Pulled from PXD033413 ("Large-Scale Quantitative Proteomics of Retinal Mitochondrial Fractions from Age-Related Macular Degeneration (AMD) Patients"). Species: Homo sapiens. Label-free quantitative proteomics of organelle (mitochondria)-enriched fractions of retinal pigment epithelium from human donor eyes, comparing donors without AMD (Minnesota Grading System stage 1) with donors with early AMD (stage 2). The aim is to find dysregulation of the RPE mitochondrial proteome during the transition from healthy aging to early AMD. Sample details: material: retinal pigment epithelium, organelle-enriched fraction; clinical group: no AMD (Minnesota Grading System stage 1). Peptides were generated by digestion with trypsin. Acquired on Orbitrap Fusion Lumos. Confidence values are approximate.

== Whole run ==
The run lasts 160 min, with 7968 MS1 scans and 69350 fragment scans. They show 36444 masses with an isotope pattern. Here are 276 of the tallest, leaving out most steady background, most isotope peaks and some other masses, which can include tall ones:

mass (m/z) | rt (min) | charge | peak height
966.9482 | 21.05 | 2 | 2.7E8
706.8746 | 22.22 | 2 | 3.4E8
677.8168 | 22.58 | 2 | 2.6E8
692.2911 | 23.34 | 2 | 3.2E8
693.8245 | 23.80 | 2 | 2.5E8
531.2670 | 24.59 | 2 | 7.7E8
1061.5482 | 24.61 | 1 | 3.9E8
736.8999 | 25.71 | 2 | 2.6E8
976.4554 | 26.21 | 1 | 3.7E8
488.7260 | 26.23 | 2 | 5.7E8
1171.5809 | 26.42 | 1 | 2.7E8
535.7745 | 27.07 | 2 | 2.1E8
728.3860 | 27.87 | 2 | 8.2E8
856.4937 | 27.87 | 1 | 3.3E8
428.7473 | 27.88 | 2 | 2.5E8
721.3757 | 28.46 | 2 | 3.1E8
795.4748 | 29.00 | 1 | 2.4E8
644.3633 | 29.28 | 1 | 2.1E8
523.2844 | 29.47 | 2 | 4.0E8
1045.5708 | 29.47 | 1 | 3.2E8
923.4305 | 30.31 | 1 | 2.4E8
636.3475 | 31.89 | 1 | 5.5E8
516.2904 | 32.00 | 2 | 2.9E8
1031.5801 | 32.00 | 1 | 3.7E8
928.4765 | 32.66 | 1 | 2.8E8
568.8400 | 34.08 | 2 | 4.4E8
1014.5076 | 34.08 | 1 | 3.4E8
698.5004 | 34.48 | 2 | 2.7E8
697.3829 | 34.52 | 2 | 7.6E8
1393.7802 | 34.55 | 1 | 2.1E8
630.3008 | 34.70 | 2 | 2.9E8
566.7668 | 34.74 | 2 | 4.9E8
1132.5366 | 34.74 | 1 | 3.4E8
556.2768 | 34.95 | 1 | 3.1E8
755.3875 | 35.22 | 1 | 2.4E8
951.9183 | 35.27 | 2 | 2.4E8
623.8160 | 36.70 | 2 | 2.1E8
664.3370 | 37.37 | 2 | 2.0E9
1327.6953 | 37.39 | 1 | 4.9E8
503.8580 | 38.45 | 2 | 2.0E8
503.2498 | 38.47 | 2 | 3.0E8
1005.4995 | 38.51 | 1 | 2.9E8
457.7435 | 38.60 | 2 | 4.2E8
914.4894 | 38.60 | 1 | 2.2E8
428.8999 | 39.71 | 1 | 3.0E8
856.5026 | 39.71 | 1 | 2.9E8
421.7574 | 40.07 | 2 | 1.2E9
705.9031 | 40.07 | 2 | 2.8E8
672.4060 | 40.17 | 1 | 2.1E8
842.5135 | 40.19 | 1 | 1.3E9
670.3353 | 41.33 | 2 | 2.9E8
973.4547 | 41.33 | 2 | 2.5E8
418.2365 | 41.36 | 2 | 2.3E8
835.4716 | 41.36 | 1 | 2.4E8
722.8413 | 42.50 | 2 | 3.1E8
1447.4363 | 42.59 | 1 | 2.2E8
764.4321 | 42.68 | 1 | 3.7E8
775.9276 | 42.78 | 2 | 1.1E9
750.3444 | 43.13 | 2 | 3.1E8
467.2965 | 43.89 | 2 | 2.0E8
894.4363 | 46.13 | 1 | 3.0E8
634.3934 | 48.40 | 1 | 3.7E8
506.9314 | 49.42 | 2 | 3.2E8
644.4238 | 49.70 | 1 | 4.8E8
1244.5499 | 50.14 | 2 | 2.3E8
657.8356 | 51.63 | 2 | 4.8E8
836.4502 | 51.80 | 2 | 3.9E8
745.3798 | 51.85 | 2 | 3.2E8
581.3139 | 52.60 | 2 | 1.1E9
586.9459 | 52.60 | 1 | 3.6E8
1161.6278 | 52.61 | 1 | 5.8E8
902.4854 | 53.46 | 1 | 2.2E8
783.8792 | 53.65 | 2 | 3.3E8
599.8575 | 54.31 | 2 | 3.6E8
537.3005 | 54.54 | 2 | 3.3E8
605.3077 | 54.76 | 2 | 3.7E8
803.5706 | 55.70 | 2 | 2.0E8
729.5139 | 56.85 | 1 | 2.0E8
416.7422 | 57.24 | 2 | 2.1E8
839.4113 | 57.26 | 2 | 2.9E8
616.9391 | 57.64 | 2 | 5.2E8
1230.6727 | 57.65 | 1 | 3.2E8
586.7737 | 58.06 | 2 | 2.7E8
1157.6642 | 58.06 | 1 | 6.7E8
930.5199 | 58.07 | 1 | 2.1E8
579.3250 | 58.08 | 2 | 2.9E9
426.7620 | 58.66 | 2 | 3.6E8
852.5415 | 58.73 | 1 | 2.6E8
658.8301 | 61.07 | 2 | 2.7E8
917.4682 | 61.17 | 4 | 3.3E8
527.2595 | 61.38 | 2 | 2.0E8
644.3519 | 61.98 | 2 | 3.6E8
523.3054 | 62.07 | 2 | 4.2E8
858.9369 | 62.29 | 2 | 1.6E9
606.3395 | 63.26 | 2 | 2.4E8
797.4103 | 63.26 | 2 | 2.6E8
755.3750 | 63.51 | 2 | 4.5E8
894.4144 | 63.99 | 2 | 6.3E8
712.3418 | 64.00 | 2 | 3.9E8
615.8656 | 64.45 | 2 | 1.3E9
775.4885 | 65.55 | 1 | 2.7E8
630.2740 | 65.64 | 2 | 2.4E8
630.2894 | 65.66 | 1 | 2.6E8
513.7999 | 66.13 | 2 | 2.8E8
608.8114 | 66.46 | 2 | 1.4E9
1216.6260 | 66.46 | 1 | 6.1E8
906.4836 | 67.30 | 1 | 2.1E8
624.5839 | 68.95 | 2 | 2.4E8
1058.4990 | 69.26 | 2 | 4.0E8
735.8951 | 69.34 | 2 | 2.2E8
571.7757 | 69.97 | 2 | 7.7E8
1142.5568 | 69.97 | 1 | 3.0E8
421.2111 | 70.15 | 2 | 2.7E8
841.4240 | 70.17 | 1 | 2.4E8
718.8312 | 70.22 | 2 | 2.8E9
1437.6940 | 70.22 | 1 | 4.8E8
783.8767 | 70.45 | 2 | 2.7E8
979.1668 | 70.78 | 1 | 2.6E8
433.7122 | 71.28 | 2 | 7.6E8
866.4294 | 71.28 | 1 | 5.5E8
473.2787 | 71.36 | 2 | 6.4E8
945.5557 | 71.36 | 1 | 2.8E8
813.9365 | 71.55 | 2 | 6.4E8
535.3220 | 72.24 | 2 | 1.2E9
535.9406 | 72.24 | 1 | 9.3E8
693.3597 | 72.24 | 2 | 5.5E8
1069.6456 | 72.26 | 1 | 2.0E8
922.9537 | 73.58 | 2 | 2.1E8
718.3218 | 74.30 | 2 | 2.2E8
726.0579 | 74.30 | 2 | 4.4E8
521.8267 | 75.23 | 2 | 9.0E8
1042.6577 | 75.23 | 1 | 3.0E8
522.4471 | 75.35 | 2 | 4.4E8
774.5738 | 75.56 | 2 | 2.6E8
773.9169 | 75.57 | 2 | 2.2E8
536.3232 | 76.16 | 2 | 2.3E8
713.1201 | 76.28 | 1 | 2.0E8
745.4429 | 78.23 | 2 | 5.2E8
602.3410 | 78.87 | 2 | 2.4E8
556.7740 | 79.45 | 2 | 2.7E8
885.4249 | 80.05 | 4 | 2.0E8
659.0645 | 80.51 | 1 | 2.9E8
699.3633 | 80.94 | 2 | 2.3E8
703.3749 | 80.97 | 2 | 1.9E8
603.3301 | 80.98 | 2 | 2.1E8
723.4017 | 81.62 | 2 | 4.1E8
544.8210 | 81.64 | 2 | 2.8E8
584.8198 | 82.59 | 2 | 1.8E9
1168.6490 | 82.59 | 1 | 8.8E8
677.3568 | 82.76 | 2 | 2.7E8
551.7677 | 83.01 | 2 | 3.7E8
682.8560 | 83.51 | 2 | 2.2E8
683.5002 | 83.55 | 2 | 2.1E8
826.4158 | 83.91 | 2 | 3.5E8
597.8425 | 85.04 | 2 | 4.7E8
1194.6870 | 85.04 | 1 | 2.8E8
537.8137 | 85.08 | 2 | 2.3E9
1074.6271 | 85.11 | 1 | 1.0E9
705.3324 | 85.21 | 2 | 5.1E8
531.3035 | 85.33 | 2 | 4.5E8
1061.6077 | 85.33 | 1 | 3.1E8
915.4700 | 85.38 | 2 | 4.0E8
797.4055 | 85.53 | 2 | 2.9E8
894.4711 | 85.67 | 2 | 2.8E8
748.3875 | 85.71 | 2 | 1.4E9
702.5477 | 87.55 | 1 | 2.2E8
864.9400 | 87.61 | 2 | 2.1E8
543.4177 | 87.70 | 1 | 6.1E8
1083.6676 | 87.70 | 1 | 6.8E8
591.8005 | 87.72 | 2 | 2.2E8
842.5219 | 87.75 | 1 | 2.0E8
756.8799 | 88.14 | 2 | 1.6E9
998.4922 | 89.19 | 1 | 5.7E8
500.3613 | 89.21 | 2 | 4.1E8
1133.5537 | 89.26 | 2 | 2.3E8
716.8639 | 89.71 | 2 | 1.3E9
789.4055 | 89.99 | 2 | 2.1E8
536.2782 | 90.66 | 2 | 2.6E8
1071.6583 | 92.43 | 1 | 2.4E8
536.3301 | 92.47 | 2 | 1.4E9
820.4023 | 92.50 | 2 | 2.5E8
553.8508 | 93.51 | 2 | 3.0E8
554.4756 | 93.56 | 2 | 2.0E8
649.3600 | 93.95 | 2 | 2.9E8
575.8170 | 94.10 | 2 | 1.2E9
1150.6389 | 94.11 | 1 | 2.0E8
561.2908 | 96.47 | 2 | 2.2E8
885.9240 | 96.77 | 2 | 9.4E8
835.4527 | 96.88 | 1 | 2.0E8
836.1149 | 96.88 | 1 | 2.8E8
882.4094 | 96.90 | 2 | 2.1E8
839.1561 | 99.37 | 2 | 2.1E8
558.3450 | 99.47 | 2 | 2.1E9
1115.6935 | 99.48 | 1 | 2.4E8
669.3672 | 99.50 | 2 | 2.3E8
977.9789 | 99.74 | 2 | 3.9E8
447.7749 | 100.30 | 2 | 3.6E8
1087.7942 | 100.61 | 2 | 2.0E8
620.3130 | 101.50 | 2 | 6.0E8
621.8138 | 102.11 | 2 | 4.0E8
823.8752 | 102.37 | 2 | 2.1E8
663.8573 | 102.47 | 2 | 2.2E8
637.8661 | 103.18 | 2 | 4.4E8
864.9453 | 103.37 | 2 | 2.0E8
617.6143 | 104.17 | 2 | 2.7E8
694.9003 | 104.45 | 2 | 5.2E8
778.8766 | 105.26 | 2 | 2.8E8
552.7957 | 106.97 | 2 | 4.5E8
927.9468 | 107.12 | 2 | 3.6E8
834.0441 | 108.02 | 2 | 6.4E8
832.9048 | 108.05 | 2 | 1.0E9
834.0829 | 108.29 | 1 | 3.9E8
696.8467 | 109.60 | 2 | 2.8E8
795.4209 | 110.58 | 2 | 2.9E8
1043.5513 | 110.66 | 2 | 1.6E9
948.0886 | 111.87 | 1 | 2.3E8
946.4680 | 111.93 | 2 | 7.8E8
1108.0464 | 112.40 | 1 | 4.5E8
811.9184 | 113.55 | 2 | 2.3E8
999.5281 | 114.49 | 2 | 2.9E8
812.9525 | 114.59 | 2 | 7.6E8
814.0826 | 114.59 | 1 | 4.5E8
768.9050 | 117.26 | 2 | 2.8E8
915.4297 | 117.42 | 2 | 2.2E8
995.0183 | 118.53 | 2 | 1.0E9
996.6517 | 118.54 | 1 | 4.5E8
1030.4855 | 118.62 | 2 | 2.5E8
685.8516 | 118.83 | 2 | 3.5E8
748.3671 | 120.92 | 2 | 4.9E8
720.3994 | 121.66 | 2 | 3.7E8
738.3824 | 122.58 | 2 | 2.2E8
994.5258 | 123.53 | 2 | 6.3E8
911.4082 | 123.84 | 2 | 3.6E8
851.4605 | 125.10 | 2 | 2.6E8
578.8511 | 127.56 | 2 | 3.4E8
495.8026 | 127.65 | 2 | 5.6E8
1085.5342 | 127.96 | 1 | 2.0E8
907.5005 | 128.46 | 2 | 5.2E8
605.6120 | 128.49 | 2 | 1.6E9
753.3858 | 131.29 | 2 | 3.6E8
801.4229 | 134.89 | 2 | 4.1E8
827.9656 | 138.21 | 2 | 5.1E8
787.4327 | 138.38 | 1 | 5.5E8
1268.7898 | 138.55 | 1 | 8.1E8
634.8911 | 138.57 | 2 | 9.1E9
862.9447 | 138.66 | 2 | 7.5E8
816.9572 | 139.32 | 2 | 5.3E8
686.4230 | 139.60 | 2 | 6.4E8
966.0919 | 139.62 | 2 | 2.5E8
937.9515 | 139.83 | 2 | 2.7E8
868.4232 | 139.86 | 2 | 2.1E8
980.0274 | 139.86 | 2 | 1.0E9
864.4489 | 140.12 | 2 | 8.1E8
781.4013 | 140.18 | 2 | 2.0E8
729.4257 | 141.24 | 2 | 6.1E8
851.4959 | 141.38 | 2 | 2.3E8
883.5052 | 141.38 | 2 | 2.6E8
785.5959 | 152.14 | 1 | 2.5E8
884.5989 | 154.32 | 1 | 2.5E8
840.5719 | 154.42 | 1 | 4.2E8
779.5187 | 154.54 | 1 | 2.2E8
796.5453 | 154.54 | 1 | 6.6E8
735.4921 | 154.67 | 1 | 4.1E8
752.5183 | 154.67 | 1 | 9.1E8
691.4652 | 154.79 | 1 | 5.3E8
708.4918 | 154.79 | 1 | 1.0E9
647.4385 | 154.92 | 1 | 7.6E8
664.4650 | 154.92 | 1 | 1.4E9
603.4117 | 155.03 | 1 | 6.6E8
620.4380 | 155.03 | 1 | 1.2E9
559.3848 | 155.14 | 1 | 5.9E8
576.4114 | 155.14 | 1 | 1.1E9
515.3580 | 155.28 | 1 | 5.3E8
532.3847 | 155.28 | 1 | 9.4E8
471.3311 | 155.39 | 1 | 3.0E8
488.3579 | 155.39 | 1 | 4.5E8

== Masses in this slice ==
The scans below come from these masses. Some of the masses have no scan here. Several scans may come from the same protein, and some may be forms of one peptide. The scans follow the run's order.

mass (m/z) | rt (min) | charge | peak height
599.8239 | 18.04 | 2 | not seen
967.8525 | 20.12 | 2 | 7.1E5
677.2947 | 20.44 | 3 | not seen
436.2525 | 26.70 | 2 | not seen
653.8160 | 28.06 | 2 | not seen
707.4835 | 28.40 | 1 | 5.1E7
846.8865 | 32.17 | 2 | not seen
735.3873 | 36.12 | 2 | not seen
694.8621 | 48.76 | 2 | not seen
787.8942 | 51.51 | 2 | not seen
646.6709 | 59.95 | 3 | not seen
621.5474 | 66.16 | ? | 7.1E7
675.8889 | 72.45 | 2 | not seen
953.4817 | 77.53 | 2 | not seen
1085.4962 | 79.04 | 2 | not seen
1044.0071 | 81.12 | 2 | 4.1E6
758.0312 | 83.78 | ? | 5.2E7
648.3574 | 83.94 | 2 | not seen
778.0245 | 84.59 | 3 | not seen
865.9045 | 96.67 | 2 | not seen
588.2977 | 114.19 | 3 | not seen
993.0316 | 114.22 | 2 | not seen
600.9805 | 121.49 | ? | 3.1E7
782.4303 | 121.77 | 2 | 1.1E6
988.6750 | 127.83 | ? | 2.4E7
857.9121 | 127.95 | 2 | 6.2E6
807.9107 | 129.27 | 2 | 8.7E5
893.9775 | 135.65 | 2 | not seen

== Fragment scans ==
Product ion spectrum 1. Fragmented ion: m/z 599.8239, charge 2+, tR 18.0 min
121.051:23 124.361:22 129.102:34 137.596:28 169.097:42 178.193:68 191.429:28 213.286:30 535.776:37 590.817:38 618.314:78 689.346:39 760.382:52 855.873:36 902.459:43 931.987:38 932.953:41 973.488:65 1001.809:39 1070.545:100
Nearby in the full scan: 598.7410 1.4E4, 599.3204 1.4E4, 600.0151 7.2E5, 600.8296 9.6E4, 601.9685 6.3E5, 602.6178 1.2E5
Ranked matches: no confident match

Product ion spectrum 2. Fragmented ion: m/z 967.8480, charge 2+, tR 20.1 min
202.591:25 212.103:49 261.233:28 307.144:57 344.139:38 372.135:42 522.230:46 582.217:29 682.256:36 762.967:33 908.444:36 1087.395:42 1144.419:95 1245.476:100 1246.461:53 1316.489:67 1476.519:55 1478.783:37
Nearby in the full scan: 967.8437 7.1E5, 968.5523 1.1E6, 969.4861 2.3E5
Ranked matches:
- PNC(cam)SC(cam)ATGGSC(cam)TC(cam)AGSC(cam)K 0.99
Annotated peaks:
y2 307.144
y5 522.230
y6 682.256
y10 1087.395
y11 1144.419
y12 1245.476
y13 1316.489
y14 1476.519
b2 212.103
b3 372.135
a3 344.139

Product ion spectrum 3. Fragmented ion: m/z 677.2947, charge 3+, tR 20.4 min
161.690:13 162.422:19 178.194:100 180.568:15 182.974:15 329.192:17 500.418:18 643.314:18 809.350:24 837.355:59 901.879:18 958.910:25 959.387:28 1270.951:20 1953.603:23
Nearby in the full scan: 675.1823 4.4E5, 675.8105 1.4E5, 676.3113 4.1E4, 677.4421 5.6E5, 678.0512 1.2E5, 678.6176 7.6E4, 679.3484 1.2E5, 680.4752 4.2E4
Ranked matches:
- LDQGGC(cam)DNDRQQGAGEPGR 0.60
Annotated peaks:
y3 329.192
y7 643.314
y16^2+ 837.355
y18^2+ 958.910

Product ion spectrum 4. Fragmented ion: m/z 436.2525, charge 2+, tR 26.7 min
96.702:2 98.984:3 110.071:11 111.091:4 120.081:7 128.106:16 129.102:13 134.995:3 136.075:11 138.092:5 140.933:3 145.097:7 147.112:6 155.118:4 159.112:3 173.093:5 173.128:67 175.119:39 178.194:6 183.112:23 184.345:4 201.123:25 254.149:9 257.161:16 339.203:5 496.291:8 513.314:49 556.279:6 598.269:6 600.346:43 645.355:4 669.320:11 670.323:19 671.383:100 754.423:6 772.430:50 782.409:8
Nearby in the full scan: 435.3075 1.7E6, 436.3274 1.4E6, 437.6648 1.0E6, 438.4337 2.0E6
Ranked matches:
- VTASPLQR 0.99
Annotated peaks:
y1 175.119
y4 513.314
y4^2+ 257.161
y5 600.346
y6 671.383
y7 772.430
b2 201.123
y4-17 496.291
y7-18 754.423
b2-18 183.112
b3-18 254.149
a2 173.128
internal-TA-28 145.097
internal-TA 173.093
internal-PLQ 339.203

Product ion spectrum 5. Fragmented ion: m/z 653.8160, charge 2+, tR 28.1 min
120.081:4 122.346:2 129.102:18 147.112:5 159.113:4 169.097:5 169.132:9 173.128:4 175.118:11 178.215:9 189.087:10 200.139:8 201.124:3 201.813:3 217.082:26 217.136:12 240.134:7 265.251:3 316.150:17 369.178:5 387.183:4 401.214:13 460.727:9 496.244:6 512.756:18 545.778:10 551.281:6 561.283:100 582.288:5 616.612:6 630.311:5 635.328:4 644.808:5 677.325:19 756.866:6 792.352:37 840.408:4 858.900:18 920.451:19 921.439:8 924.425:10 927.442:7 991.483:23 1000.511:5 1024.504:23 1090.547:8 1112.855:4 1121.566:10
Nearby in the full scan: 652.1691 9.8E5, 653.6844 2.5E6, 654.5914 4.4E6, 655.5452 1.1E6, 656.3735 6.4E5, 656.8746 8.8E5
Ranked matches:
- SEVAKDFEPER 0.99
Annotated peaks:
y1 175.118
y3 401.214
y5 677.325
y6 792.352
y7 920.451
y7^2+ 460.727
y8 991.483
y8^2+ 496.244
y9 1090.547
y9^2+ 545.778
b2 217.082
b3 316.150
b4 387.183
b6 630.311
b4-18 369.178
a2 189.087
p-18^2+ 644.808
internal-AK 200.139
immonium F 120.081

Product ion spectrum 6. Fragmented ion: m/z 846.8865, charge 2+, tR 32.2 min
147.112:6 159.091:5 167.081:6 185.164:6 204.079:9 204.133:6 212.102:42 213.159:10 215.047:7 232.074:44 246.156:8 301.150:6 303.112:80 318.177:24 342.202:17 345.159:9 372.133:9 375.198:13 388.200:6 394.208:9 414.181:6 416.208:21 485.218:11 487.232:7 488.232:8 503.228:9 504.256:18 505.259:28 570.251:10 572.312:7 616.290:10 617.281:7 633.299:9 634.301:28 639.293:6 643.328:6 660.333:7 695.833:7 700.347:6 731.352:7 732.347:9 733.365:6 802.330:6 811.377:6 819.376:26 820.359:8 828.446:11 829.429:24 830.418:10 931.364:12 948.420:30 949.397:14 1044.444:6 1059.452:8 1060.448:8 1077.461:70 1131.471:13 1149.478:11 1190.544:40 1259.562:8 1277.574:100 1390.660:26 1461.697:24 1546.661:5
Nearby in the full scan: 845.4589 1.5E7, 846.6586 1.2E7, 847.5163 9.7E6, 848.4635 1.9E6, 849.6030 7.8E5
Ranked matches:
- AC(cam)ALSIEESC(cam)RPGDK 0.99
Annotated peaks:
y1 147.112
y5 572.312
y6 732.347
y7 819.376
y8 948.420
y9 1077.461
y10 1190.544
y12 1390.660
y12^2+ 695.833
y13 1461.697
y13^2+ 731.352
b2 232.074
b3 303.112
b5 503.228
b14 1546.661
y3-18 301.150
y9-18 1059.452
b5-18 485.218
a2 204.079
internal-C(cam)AL 345.159
y9-18 isotope 1060.448

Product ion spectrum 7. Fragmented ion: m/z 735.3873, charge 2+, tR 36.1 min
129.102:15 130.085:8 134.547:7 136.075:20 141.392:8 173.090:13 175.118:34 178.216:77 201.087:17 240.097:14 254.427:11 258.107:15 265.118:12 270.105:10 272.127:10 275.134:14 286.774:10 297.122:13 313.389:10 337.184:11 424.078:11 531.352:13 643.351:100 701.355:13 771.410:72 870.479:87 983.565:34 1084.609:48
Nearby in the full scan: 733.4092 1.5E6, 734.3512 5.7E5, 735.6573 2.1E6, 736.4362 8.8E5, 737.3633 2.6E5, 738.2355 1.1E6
Ranked matches:
- AEGQTLVQPSVANR 0.99
Annotated peaks:
y1 175.118
y6 643.351
y7 771.410
y8 870.479
y9 983.565
y10 1084.609
b2 201.087
b3 258.107
b3-18 240.097
a2 173.090

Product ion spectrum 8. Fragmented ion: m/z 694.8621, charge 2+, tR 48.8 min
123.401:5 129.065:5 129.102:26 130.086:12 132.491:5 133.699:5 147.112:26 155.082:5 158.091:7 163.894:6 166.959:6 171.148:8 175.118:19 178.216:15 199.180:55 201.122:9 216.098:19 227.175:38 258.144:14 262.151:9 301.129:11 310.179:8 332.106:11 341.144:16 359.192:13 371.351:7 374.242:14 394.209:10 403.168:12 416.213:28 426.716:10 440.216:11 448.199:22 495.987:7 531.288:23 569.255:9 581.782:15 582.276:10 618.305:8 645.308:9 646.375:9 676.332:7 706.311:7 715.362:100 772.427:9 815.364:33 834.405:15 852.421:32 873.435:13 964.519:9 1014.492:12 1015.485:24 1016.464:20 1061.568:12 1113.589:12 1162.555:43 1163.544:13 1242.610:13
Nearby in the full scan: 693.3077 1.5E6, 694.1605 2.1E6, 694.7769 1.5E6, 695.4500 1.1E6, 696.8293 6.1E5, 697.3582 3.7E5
Ranked matches:
- ILFYHPNEVEK 0.99
Annotated peaks:
y1 147.112
y5 618.305
y6 715.362
y7 852.421
y7^2+ 426.716
y8 1015.485
y9 1162.555
y9^2+ 581.782
b2 227.175
b3 374.242
b8 1014.492
b9 1113.589
b10 1242.610
y1-18 129.102
y1-17 130.086
y2-18 258.144
y7-18 834.405
a2 199.180
internal-YH 301.129
internal-PNE 341.144
internal-PNEV 440.216
internal-FYH 448.199
internal-PNEVE 569.255

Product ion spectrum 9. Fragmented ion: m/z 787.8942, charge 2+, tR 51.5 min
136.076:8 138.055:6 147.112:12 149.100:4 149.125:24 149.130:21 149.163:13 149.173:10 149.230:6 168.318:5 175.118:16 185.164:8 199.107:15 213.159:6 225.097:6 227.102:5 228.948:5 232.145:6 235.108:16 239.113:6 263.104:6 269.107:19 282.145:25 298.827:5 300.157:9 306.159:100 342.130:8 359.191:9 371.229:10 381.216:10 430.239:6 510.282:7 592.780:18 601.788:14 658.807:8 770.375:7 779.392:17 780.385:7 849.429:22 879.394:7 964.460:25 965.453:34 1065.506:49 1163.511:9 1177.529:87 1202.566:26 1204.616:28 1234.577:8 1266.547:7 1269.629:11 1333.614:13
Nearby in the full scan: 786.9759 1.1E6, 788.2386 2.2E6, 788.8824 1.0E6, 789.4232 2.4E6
Ranked matches:
- KIMHTDAMIIDMR 0.99
Annotated peaks:
y1 175.118
y2 306.159
y7 849.429
y8 964.460
y9 1065.506
y10 1202.566
y10^2+ 601.788
y11 1333.614
b4 510.282
b11 1269.629
y10-18^2+ 592.780
p-17^2+ 779.392
internal-HT 239.113
internal-MH 269.107

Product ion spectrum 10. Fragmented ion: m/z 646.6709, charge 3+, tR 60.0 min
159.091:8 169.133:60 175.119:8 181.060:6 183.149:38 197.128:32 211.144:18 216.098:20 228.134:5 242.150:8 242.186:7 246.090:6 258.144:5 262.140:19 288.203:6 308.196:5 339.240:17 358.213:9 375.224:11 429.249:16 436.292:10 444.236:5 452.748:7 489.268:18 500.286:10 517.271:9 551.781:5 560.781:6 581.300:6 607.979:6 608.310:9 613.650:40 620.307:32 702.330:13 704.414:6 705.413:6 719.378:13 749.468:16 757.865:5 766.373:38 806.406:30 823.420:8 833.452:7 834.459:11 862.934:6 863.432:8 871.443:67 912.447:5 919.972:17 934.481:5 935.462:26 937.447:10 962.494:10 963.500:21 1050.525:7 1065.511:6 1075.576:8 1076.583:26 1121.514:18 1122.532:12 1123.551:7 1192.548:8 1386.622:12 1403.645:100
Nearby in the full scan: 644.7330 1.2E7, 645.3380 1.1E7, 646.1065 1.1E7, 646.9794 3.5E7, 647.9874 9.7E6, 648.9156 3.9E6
Ranked matches:
- VPPIKPNAGEESVMNLDK 0.99
Annotated peaks:
y2 262.140
y3 375.224
y4 489.268
y5 620.307
y6 719.378
y7 806.406
y8 935.462
y10 1121.514
y11 1192.548
y13 1403.645
y13^2+ 702.330
y14^2+ 766.373
y16^2+ 871.443
y16^3+ 581.300
y17^2+ 919.972
y17^3+ 613.650
b2 197.128
y13-17 1386.622
y14-17^2+ 757.865
y16-17^2+ 862.934
b6-17^2+ 308.196
b9-17^2+ 429.249
a2 169.133
internal-PI-28 183.149
internal-PI 211.144
internal-NL 228.134
internal-IK 242.186
internal-MN 246.090
internal-PIK 339.240
internal-PPIK 436.292
y16-17^2+ isotope 863.432

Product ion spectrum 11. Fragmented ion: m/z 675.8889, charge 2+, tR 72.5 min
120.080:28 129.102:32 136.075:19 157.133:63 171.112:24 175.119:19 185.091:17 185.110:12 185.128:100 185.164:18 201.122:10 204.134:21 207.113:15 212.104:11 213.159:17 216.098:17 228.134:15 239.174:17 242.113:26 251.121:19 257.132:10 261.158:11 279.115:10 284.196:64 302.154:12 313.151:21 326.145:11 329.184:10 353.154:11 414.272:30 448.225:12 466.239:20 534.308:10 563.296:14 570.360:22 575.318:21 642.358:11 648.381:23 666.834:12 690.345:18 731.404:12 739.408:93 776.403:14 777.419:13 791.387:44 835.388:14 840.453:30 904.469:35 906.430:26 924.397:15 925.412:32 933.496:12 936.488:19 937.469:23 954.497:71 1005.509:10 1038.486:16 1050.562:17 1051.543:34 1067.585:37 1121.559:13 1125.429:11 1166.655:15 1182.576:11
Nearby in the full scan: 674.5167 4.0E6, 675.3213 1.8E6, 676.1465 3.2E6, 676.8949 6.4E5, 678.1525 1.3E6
Ranked matches:
- ALVLNTPNNPLGK 0.99
Annotated peaks:
y2 204.134
y4 414.272
y6 642.358
y7 739.408
y8 840.453
y9 954.497
y10 1067.585
y11 1166.655
b2 185.128
b3 284.196
y1-18 129.102
y9-18 936.488
y9-17 937.469
y10-17 1050.562
y11-17^2+ 575.318
a2 157.133
internal-LV-28 185.164
internal-PN 212.104
internal-LV 213.159
internal-NT 216.098
internal-LN 228.134
internal-NTP 313.151
internal-PNN 326.145
internal-LNT 329.184
Another precursor seems to contribute: VAMFLTDSNNIK, 2+, precursor 676.85. Ions: b2 171.112, b3 302.154, y6 690.345, y7 791.387, y8 904.469, y9 1051.543, y10 1182.576

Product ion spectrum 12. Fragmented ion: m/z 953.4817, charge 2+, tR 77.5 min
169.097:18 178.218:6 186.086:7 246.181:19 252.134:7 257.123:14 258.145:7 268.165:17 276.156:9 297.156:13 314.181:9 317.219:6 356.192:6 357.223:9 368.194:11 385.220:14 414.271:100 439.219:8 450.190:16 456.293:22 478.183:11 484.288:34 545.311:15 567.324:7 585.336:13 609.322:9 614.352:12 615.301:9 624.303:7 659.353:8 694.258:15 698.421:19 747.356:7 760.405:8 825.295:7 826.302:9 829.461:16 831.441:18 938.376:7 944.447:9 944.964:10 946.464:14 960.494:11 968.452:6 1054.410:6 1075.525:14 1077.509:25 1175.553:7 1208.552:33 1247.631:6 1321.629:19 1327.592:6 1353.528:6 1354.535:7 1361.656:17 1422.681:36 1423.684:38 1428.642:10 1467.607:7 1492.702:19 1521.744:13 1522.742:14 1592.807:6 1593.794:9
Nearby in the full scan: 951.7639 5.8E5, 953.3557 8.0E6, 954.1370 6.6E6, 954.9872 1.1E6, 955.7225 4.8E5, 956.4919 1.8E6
Ranked matches:
- KGQAVTLMMDATNMPAVK 0.99
Annotated peaks:
y2 246.181
y3 317.219
y4 414.271
y5 545.311
y6 659.353
y7 760.405
y8 831.441
y9 946.464
y10 1077.509
y11 1208.552
y12 1321.629
y13 1422.681
y14 1521.744
y15 1592.807
b3 314.181
b4 385.220
b5 484.288
b6 585.336
b7 698.421
b8 829.461
b9 960.494
b10 1075.525
b12 1247.631
b12^2+ 624.303
b13 1361.656
b14 1492.702
b2-17 169.097
b3-17 297.156
b4-17 368.194
b6-18 567.324
b12-18^2+ 615.301
a4 357.223
a5 456.293
p-17^2+ 944.964
internal-GQ 186.086
internal-GQA 257.123
internal-PAV 268.165
internal-GQAV 356.192
y13 isotope 1423.684
y14 isotope 1522.742

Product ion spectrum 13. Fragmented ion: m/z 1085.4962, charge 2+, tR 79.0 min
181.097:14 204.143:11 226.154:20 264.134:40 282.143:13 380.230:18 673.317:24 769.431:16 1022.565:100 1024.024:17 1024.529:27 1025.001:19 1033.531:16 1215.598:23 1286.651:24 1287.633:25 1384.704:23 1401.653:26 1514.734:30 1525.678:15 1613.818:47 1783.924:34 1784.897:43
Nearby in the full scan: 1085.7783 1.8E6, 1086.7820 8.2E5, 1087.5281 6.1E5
Ranked matches: no peptide assigned

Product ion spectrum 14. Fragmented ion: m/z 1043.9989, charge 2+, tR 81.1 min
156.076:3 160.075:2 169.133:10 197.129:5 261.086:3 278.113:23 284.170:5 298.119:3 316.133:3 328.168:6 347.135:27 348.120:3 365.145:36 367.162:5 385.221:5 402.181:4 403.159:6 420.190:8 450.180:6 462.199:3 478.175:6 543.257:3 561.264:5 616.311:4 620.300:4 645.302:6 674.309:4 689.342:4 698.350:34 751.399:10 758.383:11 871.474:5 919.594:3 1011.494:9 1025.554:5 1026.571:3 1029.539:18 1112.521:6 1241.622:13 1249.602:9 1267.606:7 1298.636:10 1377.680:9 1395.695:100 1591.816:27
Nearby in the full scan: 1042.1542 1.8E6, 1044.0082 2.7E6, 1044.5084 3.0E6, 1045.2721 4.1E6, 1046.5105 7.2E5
Ranked matches:
- YNSMPVPGPN(deam)GTILMETHK 0.98
Annotated peaks:
y2 284.170
y3 385.221
y5 645.302
y6 758.383
y7 871.474
y9 1029.539
y11 1241.622
y12 1298.636
y13 1395.695
y13^2+ 698.350
y15 1591.816
b2 278.113
b3 365.145
y13-18 1377.680
y13-18^2+ 689.342
b2-17 261.086
b3-18 347.135
b3-17 348.120
b4-18 478.175
internal-PV-28 169.133
internal-PV 197.129
internal-SMP 316.133
internal-MPV 328.168
internal-PGPN(deam) 367.162

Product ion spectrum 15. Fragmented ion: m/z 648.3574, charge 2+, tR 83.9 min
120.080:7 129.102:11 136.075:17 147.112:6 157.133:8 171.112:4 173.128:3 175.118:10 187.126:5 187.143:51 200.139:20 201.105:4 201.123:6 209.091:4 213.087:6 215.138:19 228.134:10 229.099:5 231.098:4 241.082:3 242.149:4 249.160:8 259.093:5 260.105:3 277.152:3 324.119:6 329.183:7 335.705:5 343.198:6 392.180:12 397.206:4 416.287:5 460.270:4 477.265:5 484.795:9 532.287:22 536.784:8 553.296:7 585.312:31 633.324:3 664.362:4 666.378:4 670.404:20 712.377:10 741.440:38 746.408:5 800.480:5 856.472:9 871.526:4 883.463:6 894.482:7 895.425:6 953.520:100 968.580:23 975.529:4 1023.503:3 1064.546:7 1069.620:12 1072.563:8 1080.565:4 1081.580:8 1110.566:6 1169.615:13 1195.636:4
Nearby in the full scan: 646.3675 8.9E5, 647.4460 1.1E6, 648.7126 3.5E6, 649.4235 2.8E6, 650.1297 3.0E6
Ranked matches:
- TLQPDAPLWVR 0.99
Annotated peaks:
y1 175.118
y3 460.270
y5 670.404
y5^2+ 335.705
y6 741.440
y7 856.472
y8 953.520
y8^2+ 477.265
y9 1081.580
b2 215.138
b3 343.198
y9-17 1064.546
y9-18^2+ 532.287
a2 187.143
internal-PD 213.087
internal-LQ 242.149
internal-DAPL 397.206

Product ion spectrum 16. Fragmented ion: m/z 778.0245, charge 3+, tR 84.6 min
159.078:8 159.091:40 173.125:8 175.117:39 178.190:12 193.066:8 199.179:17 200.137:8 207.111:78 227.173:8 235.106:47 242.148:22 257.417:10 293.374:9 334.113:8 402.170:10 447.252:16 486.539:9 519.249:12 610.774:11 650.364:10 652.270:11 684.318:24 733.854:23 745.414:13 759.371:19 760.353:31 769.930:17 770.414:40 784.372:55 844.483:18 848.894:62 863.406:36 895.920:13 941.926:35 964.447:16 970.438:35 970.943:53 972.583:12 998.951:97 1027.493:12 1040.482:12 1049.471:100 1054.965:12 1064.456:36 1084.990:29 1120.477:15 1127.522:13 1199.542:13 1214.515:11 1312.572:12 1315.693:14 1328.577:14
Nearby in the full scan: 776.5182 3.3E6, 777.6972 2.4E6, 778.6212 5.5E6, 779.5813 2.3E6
Ranked matches:
- YATGGWETVFRPVSETC(cam)TDR 0.99
Annotated peaks:
y1 175.117
y5 652.270
y9 1064.456
y10^2+ 610.774
y11^2+ 684.318
y12^2+ 733.854
y13^2+ 784.372
y14^2+ 848.894
y15^2+ 941.926
y16^2+ 970.438
y17^2+ 998.951
y18^2+ 1049.471
y19^2+ 1084.990
b2 235.106
y18-18^2+ 1040.482
a2 207.111
internal-TGGW 402.170
immonium W 159.091
y16^2+ isotope 970.943

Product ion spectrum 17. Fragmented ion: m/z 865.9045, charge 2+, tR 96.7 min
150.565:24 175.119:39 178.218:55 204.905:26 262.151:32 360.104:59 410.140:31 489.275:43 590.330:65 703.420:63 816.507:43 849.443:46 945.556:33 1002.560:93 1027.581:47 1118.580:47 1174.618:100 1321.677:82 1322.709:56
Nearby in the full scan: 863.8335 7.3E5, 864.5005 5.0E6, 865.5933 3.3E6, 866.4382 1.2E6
Ranked matches:
- FDM(ox)FGDGELLTQVSR 0.99
Annotated peaks:
y1 175.119
y2 262.151
y4 489.275
y5 590.330
y6 703.420
y7 816.507
y9 1002.560
y11 1174.618
y12 1321.677
b3 410.140

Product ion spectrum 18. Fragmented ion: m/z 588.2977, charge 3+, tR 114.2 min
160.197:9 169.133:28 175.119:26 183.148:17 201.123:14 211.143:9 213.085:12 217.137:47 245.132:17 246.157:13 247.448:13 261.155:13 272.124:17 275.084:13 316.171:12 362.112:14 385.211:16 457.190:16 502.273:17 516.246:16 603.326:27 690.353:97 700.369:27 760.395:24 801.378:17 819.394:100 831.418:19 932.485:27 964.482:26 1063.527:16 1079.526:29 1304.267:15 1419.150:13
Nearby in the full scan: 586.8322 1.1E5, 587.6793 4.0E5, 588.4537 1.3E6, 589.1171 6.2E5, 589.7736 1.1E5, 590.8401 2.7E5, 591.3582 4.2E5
Ranked matches:
- LMAEALAMIESTQQAR 0.99
Annotated peaks:
y1 175.119
y2 246.157
y4 502.273
y5 603.326
y6 690.353
y7 819.394
y8 932.485
y9 1063.527
b2 245.132
b3 316.171
b5 516.246
b7 700.369
b8 831.418
y7-18 801.378
a2 217.137
internal-AEA 272.124
internal-AEAL 385.211

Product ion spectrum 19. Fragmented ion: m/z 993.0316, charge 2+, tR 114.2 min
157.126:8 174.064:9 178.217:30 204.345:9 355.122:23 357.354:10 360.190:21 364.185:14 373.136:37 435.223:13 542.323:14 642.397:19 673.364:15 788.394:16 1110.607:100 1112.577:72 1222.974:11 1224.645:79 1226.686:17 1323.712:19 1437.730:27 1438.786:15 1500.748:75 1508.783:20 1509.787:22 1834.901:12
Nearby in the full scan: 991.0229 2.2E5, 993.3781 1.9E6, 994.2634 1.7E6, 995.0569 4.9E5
Ranked matches:
- ITYVANVNPGGWAPASVLR 0.90
Annotated peaks:
y6 642.397
y11 1110.607
y12 1224.645
y13 1323.712
y15 1508.783
b3-18 360.190
internal-TYV 364.185
internal-TYVA 435.223
y15 isotope 1509.787
Another precursor seems to contribute: EDQLPSGFPNIDMGPQLK, 2+, precursor 993.48. Ions: b3 373.136, y6 673.364, y7 788.394, y10 1112.577, y14 1500.748

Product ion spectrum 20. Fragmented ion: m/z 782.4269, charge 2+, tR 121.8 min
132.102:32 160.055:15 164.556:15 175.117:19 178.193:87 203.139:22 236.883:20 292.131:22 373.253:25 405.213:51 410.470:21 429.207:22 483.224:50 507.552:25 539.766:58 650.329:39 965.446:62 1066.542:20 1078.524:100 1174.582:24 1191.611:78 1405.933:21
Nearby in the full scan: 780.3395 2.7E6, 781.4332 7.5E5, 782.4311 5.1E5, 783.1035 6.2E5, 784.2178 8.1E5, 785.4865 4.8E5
Ranked matches: no reliable match

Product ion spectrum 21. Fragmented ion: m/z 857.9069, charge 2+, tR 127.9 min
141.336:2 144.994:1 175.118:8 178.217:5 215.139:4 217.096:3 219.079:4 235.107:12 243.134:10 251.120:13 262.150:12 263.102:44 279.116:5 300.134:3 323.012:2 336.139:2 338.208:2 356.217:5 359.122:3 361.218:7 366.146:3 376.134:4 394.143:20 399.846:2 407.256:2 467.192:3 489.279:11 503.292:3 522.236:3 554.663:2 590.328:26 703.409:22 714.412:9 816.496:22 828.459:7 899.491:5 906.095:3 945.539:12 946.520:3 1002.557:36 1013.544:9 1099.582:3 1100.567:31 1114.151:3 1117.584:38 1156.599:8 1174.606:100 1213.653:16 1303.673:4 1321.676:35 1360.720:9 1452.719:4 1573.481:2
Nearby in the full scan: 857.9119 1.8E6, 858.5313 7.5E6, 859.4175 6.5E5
Compared with scan 17, the neutral mass is about 16.00 Da lighter. Recurring here: scan 17's y2, y4, y5, y6, y7, y9, y11 and y12. Moved by the same mass: scan 17's b3 to 394.143.
Ranked matches:
- FDMFGDGELLTQVSR 0.99
Annotated peaks:
y1 175.118
y2 262.150
y3 361.218
y4 489.279
y5 590.328
y6 703.409
y7 816.496
y8 945.539
y9 1002.557
y10 1117.584
y11 1174.606
y12 1321.676
y13 1452.719
b2 263.102
b3 394.143
y10-18 1099.582
y10-17 1100.567
y11-18 1156.599
y12-18 1303.673
b3-18 376.134
a2 235.107
a3 366.146
internal-LT 215.139
internal-MF-28 251.120
internal-MF 279.116
internal-MFG 336.139
internal-GDGE 359.122
Another precursor seems to contribute: ELLFLSNANPSLLER, 2+, precursor 858.47. Ions: b2 243.134, b3 356.217, y6 714.412, y7 828.459, y8 899.491, y9 1013.544, y11 1213.653, y12 1360.720

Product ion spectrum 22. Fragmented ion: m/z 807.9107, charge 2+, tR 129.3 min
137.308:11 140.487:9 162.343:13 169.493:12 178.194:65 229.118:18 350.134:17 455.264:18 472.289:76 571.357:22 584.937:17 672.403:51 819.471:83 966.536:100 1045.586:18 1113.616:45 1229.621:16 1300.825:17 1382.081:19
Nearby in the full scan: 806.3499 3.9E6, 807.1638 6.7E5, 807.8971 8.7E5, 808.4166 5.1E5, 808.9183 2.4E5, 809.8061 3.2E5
Ranked matches:
- IGESDFFFTVPVSR(me) 0.35
Annotated peaks:
y4 472.289
y5 571.357
y6 672.403
y7 819.471
y8 966.536
y9 1113.616
y4-17 455.264
internal-SDF 350.134

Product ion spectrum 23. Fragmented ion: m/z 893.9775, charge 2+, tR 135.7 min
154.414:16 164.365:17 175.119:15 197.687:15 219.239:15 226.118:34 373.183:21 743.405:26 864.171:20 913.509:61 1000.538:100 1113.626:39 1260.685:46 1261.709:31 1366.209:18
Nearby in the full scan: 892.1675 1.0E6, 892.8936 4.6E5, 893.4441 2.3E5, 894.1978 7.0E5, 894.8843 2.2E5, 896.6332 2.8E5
Ranked matches:
- LGMPQFLSPEAQSLLR 0.90
Annotated peaks:
y1 175.119
y8 913.509
y9 1000.538
y10 1113.626
y11 1260.685
y13^2+ 743.405
internal-PQ 226.118

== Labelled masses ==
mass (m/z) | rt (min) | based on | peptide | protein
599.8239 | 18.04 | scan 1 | unlabelled | -
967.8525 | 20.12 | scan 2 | PNC(cam)SC(cam)ATGGSC(cam)TC(cam)AGSC(cam)K | MT1E
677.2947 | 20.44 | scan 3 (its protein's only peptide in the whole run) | LDQGGC(cam)DNDRQQGAGEPGR (uncertain) | SHISA2, if the peptide is right (rests on one peptide)
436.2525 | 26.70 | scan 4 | VTASPLQR | DECR2
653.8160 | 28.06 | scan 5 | SEVAKDFEPER | LETM1
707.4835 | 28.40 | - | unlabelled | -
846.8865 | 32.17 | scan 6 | AC(cam)ALSIEESC(cam)RPGDK | SDHA
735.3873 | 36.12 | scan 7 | AEGQTLVQPSVANR | PKP4
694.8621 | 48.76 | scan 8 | ILFYHPNEVEK | CCZ1
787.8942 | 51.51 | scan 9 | KIMHTDAMIIDMR | RBP3
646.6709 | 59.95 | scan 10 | VPPIKPNAGEESVMNLDK | SDHA
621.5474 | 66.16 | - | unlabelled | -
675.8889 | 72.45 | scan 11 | ALVLNTPNNPLGK | KYAT1
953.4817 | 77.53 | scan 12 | KGQAVTLMMDATNMPAVK | FDFT1
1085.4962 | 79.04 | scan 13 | unlabelled | -
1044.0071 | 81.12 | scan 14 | YNSMPVPGPN(deam)GTILMETHK | SLC31A1
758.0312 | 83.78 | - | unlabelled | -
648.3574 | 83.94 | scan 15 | TLQPDAPLWVR | WDR81
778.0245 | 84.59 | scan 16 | YATGGWETVFRPVSETC(cam)TDR | FUT8
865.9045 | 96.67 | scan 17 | FDM(ox)FGDGELLTQVSR | RBP3
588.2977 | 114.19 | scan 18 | LMAEALAMIESTQQAR | PRKCQ
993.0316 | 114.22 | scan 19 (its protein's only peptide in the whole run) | ITYVANVNPGGWAPASVLR | CERT1 (rests on one peptide)
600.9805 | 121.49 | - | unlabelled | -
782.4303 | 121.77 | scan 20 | unlabelled | -
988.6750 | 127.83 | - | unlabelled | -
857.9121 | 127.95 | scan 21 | FDMFGDGELLTQVSR | RBP3
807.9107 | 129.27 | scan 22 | IGESDFFFTVPVSR(me) (only a guess) | RBP3, if the peptide is right
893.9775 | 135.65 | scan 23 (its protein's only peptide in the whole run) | LGMPQFLSPEAQSLLR | RPS6KA3 (rests on one peptide)

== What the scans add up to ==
- Scans 6 and 10: 2 peptides of Succinate dehydrogenase [ubiquinone] flavoprotein subunit, mitochondrial (SDHA, P31040). These scans cover residues 466-498 of its 664 residues.
- Scans 9, 17 and 21: 2 peptides of Retinol-binding protein 3 (RBP3, P10745). These scans cover residues 1047-1061 and 1070-1082 of its 1247 residues. Scan 22 may belong here too.